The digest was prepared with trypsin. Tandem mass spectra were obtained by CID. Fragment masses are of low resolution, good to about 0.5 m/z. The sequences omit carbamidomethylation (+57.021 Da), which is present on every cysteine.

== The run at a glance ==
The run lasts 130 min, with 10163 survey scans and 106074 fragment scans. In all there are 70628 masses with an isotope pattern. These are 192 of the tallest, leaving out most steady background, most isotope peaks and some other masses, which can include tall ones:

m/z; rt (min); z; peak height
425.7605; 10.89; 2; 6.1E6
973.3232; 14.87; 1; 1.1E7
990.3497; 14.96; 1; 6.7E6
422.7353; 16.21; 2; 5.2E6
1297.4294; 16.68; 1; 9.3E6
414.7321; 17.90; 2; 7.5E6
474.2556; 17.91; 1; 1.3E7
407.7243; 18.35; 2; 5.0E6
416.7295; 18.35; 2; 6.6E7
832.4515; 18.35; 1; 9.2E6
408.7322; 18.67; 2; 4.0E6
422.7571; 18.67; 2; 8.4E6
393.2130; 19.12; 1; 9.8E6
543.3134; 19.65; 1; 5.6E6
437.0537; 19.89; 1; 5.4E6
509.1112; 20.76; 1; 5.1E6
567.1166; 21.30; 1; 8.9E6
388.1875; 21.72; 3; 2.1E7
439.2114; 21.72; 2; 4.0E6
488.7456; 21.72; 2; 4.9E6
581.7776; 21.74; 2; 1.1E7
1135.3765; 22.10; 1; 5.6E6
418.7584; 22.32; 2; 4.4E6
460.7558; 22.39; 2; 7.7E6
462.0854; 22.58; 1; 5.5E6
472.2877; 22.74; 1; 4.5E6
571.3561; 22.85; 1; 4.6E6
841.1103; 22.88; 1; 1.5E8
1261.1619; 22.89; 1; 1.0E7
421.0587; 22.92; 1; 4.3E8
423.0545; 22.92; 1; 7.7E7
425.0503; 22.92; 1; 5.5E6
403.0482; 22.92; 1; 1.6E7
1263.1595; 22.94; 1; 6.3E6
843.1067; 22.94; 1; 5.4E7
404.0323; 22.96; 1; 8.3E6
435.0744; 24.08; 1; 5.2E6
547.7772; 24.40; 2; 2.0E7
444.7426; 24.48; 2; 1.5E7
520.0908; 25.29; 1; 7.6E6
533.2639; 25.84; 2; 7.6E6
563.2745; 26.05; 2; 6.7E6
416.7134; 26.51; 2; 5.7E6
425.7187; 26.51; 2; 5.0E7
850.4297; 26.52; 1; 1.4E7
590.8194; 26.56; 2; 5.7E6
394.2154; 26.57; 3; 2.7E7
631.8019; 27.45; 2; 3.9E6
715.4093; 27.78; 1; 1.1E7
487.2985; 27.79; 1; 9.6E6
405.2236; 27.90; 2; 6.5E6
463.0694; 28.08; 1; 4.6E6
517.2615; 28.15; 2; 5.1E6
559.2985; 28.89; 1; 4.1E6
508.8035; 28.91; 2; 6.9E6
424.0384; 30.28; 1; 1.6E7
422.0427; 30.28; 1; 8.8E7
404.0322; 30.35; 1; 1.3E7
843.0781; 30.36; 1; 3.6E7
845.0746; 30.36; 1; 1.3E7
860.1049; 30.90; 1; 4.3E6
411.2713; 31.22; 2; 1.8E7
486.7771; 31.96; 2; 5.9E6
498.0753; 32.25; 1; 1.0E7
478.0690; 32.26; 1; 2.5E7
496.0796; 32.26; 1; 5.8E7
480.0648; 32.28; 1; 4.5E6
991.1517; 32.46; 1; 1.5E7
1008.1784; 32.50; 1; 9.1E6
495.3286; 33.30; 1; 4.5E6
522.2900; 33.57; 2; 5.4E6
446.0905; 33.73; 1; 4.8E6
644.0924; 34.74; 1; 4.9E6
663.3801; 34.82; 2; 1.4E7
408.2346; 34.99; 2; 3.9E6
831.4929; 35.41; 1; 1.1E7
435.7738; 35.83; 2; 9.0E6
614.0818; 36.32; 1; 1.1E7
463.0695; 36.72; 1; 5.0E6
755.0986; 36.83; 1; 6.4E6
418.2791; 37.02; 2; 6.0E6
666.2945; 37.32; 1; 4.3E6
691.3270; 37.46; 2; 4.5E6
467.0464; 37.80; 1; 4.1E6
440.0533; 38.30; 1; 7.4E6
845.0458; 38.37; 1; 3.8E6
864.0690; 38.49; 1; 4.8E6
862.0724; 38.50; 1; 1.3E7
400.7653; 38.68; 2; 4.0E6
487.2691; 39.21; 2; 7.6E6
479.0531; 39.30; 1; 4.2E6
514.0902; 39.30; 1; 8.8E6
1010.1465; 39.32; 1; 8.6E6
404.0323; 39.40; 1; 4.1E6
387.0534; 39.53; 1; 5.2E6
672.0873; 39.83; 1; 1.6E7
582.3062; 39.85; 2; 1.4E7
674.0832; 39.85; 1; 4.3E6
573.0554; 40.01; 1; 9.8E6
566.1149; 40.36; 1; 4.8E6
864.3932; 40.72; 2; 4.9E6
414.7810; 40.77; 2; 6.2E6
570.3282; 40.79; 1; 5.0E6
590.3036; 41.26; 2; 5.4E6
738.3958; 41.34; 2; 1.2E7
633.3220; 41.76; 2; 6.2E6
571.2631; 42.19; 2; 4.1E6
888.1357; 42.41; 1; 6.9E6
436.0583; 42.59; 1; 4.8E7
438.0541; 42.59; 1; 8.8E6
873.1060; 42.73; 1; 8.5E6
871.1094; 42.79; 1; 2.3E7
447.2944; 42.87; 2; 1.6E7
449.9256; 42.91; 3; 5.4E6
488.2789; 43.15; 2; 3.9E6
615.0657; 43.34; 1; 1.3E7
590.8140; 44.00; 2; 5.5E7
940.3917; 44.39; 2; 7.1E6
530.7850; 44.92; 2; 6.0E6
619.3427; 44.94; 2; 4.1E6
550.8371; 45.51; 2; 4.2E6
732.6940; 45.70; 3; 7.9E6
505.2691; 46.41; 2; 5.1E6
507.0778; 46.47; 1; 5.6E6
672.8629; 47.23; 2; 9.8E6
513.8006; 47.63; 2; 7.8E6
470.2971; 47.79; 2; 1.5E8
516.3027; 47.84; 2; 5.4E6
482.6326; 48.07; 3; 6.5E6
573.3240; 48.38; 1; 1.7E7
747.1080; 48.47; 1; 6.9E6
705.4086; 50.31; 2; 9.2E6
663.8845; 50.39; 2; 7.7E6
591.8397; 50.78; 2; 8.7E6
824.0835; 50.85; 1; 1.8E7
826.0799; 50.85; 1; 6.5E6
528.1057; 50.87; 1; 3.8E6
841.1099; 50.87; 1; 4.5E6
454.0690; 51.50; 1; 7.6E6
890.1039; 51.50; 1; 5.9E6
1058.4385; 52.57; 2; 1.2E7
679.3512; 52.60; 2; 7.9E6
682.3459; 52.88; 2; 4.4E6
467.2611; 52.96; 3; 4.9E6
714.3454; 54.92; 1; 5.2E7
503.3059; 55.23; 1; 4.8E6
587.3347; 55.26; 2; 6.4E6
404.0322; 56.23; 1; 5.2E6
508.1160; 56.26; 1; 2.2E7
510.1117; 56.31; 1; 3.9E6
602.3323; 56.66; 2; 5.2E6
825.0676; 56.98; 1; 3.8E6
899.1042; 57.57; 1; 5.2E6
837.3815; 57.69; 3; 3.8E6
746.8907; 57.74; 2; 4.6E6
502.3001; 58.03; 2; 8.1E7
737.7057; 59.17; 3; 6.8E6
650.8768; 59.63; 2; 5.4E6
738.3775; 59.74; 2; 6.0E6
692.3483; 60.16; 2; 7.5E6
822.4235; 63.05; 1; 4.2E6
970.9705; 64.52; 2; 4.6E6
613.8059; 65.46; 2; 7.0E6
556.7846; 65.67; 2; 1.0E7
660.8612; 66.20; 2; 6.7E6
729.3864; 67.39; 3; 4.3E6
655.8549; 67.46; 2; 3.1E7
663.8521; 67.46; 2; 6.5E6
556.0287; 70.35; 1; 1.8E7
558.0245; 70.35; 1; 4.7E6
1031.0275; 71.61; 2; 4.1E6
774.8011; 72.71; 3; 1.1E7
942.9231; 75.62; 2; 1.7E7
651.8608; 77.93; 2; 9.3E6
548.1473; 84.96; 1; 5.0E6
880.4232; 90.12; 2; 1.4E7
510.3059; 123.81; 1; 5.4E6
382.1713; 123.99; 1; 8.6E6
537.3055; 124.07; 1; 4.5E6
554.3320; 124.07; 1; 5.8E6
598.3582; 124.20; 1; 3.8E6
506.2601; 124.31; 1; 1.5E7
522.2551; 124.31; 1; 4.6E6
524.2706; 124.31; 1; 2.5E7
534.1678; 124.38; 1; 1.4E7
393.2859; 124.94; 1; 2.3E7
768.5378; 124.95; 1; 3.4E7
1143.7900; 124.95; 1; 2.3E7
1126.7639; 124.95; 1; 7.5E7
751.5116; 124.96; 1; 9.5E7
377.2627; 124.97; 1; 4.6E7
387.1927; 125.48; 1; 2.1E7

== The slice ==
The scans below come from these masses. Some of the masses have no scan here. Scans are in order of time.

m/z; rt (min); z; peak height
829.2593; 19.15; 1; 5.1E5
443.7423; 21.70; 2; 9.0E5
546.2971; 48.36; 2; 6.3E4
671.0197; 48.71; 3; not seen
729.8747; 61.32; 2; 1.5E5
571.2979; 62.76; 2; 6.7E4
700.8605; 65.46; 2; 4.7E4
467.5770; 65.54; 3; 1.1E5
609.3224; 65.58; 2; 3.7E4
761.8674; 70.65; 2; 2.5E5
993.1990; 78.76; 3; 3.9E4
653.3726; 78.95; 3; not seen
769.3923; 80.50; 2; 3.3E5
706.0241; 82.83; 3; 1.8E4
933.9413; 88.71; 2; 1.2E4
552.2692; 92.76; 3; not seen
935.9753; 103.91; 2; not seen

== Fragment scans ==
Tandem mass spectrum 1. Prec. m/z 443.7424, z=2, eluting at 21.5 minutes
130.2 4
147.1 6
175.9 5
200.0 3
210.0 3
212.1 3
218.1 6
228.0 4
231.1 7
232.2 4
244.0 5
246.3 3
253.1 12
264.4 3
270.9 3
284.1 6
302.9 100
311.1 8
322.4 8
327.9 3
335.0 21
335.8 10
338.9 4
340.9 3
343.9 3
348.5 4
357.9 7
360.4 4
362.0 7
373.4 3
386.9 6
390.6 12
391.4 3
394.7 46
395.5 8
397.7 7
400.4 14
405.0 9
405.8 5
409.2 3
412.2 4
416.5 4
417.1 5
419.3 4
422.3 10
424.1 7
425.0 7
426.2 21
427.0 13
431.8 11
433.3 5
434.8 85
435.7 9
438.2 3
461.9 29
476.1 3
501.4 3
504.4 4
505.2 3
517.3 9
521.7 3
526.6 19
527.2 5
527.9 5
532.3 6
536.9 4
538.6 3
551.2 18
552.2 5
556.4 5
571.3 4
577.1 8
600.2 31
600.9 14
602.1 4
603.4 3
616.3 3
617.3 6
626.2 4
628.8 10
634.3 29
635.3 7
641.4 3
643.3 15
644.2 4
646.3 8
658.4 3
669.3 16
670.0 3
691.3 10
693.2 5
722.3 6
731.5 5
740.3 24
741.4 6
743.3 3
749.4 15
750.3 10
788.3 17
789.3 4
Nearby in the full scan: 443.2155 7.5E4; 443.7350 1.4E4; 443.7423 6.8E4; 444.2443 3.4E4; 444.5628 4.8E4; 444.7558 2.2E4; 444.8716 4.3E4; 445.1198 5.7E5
Fragment assignments:
- 147.1: y1 +K
- 218.1: y2 +A
- 634.3: y6
- 749.4: y7 +D
- 253.1: b2 +HD
- 409.2: b4 +GV
- 669.3: b6 +FI
- 740.3: b7 +A
- 617.3: y6-NH3
- 722.3: b7-H2O
- 434.8: precursor-H2O++
- 635.3: y6 isotope
- 741.4: b7 isotope
Peptide call: HDGVFIAK 99%

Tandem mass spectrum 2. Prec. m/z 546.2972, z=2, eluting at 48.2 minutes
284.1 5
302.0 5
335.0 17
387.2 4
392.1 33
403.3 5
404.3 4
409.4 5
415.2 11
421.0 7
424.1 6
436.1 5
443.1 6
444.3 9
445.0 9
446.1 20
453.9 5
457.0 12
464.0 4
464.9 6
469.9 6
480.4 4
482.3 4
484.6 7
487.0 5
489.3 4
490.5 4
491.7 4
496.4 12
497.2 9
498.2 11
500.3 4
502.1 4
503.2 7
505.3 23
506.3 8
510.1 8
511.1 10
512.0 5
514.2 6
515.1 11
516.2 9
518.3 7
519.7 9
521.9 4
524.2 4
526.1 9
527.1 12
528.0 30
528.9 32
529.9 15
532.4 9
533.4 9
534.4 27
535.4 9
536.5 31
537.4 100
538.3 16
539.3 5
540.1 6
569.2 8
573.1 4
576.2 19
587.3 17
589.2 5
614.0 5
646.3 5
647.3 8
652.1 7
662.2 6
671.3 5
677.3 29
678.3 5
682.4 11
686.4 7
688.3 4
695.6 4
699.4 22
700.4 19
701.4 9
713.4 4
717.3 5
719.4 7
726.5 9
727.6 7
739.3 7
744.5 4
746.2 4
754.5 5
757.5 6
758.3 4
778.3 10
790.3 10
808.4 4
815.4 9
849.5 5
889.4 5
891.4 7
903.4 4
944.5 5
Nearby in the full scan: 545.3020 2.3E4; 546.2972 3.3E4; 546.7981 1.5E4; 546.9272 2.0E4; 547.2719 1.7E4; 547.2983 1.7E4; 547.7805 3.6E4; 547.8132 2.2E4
Fragment assignments:
- 335.0: y2 +CR
- 392.1: y3 +G
- 505.3: y4 +I
- 576.2: y5 +A
- 677.3: y6 +T
- 790.3: y7 +L
- 903.4: y8 +L
- 415.2: b4
- 587.3: b6 +TA
- 757.5: b8 +IG
- 284.1: b3-H2O
- 498.2: b5-H2O
- 569.2: b6-H2O
- 682.4: b7-H2O
- 739.3: b8-H2O
- 387.2: a4
- 537.4: precursor-H2O++
- 506.3: y4 isotope
- 678.3: y6 isotope
Peptide call: STLLTAIGCR 99%

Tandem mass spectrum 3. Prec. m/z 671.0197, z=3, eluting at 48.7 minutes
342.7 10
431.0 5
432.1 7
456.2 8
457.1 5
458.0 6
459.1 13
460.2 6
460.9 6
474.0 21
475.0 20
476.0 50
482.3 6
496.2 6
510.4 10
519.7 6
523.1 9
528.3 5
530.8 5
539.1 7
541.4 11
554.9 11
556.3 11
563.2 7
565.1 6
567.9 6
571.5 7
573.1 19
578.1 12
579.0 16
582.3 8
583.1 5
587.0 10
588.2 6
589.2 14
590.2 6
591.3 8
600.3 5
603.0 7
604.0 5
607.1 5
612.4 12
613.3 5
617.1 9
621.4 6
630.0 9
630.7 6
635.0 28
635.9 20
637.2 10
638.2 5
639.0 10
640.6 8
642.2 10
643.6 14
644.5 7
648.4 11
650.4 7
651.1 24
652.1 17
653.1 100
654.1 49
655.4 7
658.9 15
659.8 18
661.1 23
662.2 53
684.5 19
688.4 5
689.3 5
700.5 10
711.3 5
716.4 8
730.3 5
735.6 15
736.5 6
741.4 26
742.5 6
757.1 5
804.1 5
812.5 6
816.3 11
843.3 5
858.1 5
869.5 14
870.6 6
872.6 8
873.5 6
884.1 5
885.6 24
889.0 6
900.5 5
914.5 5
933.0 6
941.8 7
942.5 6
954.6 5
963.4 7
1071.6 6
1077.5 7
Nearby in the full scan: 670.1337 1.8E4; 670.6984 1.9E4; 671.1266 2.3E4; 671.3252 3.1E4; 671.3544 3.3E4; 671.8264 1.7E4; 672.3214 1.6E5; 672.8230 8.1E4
Fragment assignments:
- 684.5: y8
- 342.7: y8++
- 741.4: y9 +G
- 812.5: y10 +A
- 869.5: y11 +G
- 651.1: y16++
- 700.5: y17++ +V
- 541.4: b6
- 612.4: b7 +A
- 711.3: b8 +V
- 1071.6: b12
- 591.3: b14-H2O++
- 613.3: b7 isotope
- 742.5: y9 isotope
- 870.6: y11 isotope
Peptide call: EVVAAAAVSDGTAGAGPGAAGLAK 90%

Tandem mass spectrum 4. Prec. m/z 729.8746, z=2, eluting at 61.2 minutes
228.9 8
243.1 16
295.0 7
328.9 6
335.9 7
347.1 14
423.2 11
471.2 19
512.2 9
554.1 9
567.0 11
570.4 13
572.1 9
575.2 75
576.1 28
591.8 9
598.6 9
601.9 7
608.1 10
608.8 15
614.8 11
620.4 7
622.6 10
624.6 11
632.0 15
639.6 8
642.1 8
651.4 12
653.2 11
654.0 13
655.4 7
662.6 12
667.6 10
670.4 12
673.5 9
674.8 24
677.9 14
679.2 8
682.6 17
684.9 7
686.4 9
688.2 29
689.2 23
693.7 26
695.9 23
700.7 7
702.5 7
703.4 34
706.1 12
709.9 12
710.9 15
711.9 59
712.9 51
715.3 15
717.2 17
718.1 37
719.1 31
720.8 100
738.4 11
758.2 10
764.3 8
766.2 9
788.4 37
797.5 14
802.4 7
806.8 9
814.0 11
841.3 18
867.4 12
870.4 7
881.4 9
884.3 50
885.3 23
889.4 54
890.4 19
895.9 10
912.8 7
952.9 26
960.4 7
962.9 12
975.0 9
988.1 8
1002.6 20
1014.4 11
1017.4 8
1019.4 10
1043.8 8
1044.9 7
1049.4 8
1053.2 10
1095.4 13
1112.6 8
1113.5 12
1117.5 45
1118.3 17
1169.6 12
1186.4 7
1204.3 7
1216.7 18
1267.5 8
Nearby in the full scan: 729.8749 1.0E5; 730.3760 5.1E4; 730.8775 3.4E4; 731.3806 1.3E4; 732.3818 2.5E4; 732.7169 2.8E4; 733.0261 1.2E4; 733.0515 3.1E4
Fragment assignments:
- 347.1: y3 +GDR
- 575.2: y5 +DI
- 788.4: y7 +NV
- 889.4: y8 +T
- 1002.6: y9 +L
- 1117.5: y10 +D
- 1216.7: y11 +V
- 608.8: y11++
- 673.5: y12++ +E
- 243.1: b2 +IE
- 570.4: b5 +VDL
- 884.3: b8 +TNV
- 1112.6: b10 +DI
- 1169.6: b11 +G
- 867.4: b8-NH3
- 720.8: precursor-H2O++
- 576.1: y5 isotope
- 885.3: b8 isotope
- 890.4: y8 isotope
- 1118.3: y10 isotope
Peptide call: IEVDLTNVDIGDR 99%

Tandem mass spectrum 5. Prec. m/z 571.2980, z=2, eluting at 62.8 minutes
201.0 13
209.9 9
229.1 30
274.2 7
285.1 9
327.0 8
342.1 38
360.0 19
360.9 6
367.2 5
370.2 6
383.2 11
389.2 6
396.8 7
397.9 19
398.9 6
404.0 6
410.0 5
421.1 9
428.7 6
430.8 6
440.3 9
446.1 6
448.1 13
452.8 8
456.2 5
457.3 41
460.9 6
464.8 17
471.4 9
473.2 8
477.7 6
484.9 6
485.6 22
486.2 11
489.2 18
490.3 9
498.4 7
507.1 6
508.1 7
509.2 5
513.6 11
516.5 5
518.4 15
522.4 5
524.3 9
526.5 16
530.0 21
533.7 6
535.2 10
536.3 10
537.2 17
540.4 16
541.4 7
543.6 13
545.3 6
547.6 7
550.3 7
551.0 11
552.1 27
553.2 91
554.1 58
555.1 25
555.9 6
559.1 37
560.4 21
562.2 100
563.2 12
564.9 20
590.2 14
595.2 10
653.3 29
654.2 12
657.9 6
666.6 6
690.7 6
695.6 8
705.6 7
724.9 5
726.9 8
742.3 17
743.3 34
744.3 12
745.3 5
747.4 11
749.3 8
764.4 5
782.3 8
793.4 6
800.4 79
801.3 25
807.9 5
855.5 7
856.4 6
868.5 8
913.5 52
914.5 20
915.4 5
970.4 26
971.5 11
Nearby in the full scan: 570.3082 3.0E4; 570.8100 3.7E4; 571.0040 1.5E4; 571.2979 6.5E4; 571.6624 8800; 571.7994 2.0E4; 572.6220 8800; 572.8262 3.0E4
Fragment assignments:
- 274.2: y2 +VR
- 389.2: y3 +D
- 552.1: y4 +Y
- 653.3: y5 +T
- 800.4: y6 +F
- 913.5: y7 +I
- 457.3: y7++
- 229.1: b2 +DI
- 342.1: b3 +I
- 489.2: b4 +F
- 590.2: b5 +T
- 868.5: b7 +YD
- 535.2: y4-NH3
- 782.3: y6-H2O
- 201.0: a2
- 562.2: precursor-H2O++
- 654.2: y5 isotope
- 801.3: y6 isotope
- 914.5: y7 isotope
Peptide call: DIIFTYDVR 99%

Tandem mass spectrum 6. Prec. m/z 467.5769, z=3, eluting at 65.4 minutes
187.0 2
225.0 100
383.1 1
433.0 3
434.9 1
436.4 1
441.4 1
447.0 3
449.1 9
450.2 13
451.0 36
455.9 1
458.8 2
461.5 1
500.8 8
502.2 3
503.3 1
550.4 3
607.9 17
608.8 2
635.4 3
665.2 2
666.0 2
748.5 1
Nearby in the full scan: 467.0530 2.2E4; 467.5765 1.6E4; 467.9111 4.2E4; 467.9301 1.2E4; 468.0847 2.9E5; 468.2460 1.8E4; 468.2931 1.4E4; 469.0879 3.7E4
Fragment assignments:
- 500.8: y8++
- 550.4: y9++ +V
- 607.9: y10++ +D
- 450.2: b8++ or y7++
Peptide call: ADDVTHFLDVIR 99%

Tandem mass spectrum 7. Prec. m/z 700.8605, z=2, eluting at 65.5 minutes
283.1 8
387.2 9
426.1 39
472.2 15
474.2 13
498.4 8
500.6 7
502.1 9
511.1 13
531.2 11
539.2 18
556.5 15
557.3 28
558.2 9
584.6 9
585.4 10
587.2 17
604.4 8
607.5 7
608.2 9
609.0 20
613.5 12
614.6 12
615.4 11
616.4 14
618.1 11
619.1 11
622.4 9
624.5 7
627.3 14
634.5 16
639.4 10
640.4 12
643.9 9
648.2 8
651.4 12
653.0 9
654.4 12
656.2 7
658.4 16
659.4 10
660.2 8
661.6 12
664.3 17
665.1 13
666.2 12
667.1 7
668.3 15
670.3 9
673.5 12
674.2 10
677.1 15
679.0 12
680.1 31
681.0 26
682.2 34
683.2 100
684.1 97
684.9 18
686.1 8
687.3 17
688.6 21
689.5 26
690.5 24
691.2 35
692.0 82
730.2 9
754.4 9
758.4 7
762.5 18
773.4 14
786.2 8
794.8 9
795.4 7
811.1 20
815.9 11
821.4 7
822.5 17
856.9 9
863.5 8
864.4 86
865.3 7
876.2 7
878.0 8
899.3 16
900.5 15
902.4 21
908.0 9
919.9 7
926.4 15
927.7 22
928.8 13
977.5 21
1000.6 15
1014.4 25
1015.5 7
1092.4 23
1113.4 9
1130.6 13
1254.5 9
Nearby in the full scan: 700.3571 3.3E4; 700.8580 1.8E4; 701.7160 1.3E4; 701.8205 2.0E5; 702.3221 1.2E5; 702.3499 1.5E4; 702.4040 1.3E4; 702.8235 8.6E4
Fragment assignments:
- 387.2: y3 +VIR
- 762.5: y6 +FLD
- 1000.6: y8 +TH
- 639.4: b6
- 786.2: b7 +F
- 1014.4: b9 +LD
- 1113.4: b10 +V
- 474.2: a5
- 758.4: a7
- 502.1: b5 or y4
- 899.3: b8 or y7
- 692.0: precursor-H2O++
- 1015.5: b9 isotope
Peptide call: ADDVTHFLDVIR 90%

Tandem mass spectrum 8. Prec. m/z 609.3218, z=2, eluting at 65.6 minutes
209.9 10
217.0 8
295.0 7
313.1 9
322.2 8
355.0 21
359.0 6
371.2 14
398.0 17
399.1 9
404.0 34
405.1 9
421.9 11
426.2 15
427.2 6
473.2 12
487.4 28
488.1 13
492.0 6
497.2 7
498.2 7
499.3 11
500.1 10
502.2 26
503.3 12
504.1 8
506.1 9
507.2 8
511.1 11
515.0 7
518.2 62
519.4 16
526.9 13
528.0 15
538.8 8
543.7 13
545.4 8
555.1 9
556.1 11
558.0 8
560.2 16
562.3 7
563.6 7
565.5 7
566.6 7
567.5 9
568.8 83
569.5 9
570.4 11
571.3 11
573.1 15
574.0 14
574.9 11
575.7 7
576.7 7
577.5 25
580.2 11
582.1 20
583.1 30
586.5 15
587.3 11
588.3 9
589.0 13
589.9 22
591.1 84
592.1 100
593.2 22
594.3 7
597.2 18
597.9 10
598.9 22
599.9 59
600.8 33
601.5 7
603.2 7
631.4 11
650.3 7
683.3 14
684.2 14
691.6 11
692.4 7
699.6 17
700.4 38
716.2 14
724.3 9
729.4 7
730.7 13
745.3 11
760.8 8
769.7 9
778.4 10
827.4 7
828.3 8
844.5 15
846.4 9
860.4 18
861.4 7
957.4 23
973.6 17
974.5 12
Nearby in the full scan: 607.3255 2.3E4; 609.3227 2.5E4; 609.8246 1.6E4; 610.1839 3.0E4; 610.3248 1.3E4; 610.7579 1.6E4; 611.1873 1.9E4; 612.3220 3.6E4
Fragment assignments:
- 322.2: y2 +M(ox)R
- 518.2: y4 +PV
- 631.4: y5 +L
- 745.3: y6 +N
- 860.4: y7 +D
- 973.6: y8 +L
- 487.4: y8++
- 473.2: b4
- 700.4: b6 +NL
- 683.3: b6-NH3
- 217.0: a2
- 599.9: precursor-H2O++
- 519.4: y4 isotope
- 861.4: y7 isotope
- 974.5: y8 isotope
Peptide call: MILDNLPVM(ox)R 99%

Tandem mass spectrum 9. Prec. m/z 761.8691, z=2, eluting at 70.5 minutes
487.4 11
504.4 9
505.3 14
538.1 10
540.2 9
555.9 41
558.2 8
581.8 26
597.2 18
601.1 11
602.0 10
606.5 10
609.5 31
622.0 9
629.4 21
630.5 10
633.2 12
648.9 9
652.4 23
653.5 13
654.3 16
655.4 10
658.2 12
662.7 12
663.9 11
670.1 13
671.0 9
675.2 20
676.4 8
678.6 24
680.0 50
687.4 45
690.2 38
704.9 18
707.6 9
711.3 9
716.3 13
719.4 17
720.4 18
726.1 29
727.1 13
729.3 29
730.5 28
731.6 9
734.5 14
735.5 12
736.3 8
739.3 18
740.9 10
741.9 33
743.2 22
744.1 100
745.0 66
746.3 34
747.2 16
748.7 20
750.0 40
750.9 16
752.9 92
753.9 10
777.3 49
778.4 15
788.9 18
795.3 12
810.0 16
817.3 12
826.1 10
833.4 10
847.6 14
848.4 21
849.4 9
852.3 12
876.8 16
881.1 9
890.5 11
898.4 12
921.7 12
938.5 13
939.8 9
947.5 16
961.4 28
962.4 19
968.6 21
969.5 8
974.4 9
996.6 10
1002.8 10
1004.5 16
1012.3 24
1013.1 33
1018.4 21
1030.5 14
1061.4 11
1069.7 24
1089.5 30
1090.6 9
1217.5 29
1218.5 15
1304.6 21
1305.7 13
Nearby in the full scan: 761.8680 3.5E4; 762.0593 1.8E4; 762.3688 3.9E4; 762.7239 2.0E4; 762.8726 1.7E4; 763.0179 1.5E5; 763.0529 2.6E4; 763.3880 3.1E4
Fragment assignments:
- 505.3: y6
- 633.2: y8 +GA
- 690.2: y9 +G
- 777.3: y10 +S
- 848.4: y11 +A
- 961.4: y12 +L
- 675.2: b6
- 746.3: b7 +A
- 833.4: b8 +S
- 1018.4: b11 +GGA
- 1089.5: b12 +A
- 1217.5: b14 +GA
- 1304.6: b15 +S
- 658.2: b6-NH3
- 729.3: b7-NH3
- 752.9: precursor-H2O++
- 747.2: b7 isotope
- 778.4: y10 isotope
- 849.4: y11 isotope
- 962.4: y12 isotope
- 1090.6: b12 isotope
- 1218.5: b14 isotope
- 1305.7: b15 isotope
Peptide call: WFGGNLASGGAAGASSL 99%

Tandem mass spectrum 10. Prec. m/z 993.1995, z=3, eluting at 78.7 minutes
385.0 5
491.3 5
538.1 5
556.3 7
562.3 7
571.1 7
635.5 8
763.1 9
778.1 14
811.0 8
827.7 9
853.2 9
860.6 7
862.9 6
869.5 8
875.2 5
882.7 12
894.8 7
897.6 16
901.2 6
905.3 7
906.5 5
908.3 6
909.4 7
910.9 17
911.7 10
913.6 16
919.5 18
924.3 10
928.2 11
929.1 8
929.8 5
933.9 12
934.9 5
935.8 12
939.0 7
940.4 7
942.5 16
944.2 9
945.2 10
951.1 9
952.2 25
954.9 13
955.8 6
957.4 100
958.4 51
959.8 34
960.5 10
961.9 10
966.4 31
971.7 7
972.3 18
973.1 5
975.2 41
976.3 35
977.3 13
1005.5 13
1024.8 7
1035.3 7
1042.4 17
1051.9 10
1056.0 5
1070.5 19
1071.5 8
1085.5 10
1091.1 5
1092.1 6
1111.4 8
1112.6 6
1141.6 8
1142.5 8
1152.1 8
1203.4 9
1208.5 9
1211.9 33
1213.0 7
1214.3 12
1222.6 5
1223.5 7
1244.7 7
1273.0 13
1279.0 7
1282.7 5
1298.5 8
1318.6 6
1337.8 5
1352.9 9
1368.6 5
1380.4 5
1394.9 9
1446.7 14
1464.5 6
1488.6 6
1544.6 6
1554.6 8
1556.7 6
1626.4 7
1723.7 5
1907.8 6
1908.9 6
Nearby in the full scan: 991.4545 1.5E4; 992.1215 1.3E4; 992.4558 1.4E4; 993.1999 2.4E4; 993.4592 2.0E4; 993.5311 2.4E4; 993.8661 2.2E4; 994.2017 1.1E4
Fragment assignments:
- 491.3: y4
- 562.3: y5 +A
- 860.6: y8 +AQV
- 957.4: y9 +P
- 1070.5: y10 +L
- 1141.6: y11 +A
- 913.6: y19++
- 1211.9: y26++
- 556.3: b5
- 909.4: b9
- 1223.5: b13
- 1723.7: b19
- 1208.5: b26++
- 940.4: y9-NH3
- 1446.7: b16-H2O
- 958.4: y9 isotope
- 1071.5: y10 isotope
Peptide call: LLESLPQGASGVAGLAGSDLALPAQVASEQK 90%

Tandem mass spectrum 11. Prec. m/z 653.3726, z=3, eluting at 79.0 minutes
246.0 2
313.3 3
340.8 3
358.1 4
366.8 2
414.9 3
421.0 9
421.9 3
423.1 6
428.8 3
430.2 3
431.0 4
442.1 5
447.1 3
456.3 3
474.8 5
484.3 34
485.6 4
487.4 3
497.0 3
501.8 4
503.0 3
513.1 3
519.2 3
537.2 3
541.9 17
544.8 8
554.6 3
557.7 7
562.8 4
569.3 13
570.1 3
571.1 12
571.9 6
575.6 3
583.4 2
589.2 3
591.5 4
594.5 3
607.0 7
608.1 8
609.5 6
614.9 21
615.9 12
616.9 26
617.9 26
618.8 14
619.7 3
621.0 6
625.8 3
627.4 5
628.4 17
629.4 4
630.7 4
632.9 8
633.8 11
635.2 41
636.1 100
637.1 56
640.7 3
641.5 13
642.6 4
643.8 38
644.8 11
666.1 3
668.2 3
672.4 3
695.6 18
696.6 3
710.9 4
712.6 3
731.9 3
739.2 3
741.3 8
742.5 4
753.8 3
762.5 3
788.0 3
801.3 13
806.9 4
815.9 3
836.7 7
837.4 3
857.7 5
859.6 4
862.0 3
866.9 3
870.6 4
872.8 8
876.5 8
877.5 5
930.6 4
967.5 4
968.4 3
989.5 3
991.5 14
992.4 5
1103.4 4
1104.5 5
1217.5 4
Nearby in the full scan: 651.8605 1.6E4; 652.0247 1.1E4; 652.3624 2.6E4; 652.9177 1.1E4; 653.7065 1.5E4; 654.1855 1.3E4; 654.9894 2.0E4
Fragment assignments:
- 628.4: y6
- 741.3: y7 +L
- 967.5: y9 +PE
- 484.3: y9++
- 541.9: y10++ +D
- 695.6: y13++ +PPI
- 801.3: y15++ +PN
- 358.1: b3 +ILM
- 569.3: b5 +PN
- 876.5: b8 +PPI
- 991.5: b9 +D
- 1217.5: b11 +PE
- 570.1: b5 isotope
- 629.4: y6 isotope
- 742.5: y7 isotope
- 877.5: b8 isotope
- 968.4: y9 isotope
- 992.4: b9 isotope
Peptide call: ILMPNPPIDPELPAISIK 99%

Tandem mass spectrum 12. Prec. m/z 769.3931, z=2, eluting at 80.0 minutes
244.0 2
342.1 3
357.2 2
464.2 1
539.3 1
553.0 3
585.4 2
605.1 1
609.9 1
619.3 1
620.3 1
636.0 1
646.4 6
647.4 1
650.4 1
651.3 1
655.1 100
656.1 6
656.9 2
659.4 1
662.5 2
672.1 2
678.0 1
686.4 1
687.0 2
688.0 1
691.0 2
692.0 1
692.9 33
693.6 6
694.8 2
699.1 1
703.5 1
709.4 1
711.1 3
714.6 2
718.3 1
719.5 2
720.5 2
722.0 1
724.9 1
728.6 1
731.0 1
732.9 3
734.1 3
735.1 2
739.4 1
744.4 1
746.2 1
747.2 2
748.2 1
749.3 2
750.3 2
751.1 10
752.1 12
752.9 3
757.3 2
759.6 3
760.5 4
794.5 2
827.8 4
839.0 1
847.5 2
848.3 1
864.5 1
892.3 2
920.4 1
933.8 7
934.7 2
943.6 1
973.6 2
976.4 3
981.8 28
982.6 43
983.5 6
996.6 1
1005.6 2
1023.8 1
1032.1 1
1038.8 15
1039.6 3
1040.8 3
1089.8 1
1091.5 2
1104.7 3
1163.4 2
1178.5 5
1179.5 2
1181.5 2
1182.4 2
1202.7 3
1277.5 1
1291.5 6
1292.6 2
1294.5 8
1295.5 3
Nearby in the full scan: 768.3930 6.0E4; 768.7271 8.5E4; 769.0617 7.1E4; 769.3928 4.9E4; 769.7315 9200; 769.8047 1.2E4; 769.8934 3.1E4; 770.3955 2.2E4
Fragment assignments:
- 244.0: y2 +PK
- 976.4: y8
- 1091.5: y9 +D
- 1178.5: y10 +S
- 1291.5: y11 +I
- 646.4: y11++
- 1294.5: b11
- 342.1: b3-H2O
- 760.5: precursor-H2O++
- 1179.5: y10 isotope
- 1292.6: y11 isotope
- 1295.5: b11 isotope
Peptide call: VFISDEFDDLLPK 90%

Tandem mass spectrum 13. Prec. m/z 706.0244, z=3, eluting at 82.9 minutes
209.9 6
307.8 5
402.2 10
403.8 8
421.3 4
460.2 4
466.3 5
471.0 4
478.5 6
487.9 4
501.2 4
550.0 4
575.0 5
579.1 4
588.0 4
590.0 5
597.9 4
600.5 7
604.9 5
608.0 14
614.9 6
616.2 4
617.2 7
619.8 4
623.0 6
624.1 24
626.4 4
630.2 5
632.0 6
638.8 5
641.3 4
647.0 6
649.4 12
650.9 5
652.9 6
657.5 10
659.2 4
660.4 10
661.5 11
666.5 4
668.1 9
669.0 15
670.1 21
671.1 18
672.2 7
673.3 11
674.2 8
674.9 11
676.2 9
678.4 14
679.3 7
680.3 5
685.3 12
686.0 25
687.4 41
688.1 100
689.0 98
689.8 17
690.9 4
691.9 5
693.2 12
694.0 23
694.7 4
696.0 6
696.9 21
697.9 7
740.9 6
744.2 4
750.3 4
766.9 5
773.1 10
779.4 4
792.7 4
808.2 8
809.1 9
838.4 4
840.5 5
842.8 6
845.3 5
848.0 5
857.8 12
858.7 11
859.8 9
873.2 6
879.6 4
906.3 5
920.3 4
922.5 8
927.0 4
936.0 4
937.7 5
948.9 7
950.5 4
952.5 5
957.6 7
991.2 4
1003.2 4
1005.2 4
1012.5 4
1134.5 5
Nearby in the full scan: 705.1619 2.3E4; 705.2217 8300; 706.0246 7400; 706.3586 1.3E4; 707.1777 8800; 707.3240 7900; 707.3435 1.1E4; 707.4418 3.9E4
Fragment assignments:
- 688.1: y13++
- 840.5: b8
Peptide call: SEISPLNVTSNGDGRELTAR 30%

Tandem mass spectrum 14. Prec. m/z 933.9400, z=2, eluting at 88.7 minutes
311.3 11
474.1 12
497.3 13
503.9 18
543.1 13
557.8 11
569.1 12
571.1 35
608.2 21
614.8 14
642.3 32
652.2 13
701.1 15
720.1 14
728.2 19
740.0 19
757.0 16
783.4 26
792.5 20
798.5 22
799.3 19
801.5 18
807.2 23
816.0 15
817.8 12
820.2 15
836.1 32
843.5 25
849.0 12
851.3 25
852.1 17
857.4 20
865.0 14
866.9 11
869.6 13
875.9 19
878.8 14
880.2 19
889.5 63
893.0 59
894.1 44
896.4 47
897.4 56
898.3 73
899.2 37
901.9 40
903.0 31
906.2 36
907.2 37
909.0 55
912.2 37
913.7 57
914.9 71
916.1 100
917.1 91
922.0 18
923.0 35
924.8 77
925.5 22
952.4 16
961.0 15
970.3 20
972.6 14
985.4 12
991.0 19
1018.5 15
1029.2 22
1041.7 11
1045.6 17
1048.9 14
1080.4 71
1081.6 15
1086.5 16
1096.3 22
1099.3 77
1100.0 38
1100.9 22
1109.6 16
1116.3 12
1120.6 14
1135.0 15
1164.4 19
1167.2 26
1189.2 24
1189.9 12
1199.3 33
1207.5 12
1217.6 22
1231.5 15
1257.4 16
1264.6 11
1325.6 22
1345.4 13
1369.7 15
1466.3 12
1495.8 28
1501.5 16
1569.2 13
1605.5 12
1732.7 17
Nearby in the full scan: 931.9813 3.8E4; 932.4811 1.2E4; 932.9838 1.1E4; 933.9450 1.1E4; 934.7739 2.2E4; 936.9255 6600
Fragment assignments: no assignments
Peptide call: not identified

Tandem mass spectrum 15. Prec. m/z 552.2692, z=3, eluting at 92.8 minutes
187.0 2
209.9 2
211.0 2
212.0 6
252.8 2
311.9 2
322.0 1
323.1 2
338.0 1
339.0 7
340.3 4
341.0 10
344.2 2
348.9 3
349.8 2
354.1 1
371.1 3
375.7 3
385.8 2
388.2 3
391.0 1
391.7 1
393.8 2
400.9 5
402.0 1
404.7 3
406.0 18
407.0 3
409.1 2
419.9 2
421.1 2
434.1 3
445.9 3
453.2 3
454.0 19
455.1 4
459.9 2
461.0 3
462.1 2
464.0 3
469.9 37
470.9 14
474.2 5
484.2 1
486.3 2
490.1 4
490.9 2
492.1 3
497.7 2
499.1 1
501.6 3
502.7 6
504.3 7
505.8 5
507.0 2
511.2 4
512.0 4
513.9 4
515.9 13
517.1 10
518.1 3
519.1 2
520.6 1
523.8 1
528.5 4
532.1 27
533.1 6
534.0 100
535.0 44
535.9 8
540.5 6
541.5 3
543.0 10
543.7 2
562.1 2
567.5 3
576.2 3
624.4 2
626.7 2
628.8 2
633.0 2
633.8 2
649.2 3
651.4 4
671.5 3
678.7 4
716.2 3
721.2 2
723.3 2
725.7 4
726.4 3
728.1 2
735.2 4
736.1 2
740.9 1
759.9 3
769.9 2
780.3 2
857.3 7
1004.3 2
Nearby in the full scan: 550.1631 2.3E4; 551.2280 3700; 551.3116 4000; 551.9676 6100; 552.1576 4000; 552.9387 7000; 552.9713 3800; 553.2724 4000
Fragment assignments:
- 504.3: y4
- 651.4: y5 +F
- 371.1: b4
- 857.3: b8
Peptide call: ADLADELEFFTDLR 90%

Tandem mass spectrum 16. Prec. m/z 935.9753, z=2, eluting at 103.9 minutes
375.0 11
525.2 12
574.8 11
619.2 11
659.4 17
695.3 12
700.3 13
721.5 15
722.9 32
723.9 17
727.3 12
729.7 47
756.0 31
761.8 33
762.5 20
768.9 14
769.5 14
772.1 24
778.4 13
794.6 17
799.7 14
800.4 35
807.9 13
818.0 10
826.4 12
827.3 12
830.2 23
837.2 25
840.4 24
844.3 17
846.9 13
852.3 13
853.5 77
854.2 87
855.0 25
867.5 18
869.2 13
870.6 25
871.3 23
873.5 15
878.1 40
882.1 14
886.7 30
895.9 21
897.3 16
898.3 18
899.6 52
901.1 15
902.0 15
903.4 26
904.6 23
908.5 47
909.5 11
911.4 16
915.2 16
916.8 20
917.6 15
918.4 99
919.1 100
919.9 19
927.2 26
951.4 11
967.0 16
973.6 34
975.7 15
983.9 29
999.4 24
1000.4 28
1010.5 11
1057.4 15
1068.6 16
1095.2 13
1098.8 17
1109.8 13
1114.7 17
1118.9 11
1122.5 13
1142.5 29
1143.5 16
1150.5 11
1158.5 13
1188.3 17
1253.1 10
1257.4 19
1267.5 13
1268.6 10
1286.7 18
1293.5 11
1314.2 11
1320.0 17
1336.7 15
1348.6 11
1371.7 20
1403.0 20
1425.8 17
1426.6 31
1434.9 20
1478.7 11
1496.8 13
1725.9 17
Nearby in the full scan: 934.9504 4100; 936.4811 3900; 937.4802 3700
Fragment assignments:
- 800.4: y8
- 1057.4: y11 +DAA
- 1000.4: b9
- 1142.5: b11 +AA
- 1257.4: b12 +D
- 1425.8: b14 +PA
- 1496.8: b15 +A
- 911.4: b8-H2O
- 1478.7: b15-H2O
- 927.2: precursor-H2O++
- 1143.5: b11 isotope
Peptide call: DLLDILMDAAADPAAEVK 98%

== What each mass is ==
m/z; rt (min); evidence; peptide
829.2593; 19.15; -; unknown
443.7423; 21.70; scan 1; HDGVFIAK
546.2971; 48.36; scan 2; STLLTAIGCR
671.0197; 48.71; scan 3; EVVAAAAVSDGTAGAGPGAAGLAK
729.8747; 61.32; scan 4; IEVDLTNVDIGDR
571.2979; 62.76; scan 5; DIIFTYDVR
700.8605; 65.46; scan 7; ADDVTHFLDVIR
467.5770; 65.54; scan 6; ADDVTHFLDVIR
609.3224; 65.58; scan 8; MILDNLPVM(ox)R
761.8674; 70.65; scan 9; WFGGNLASGGAAGASSL
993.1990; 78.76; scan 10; LLESLPQGASGVAGLAGSDLALPAQVASEQK
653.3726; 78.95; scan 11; ILMPNPPIDPELPAISIK
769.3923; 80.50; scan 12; VFISDEFDDLLPK
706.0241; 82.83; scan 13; SEISPLNVTSNGDGRELTAR (only a guess)
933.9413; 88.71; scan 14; unknown
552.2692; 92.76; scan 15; ADLADELEFFTDLR
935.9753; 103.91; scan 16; DLLDILMDAAADPAAEVK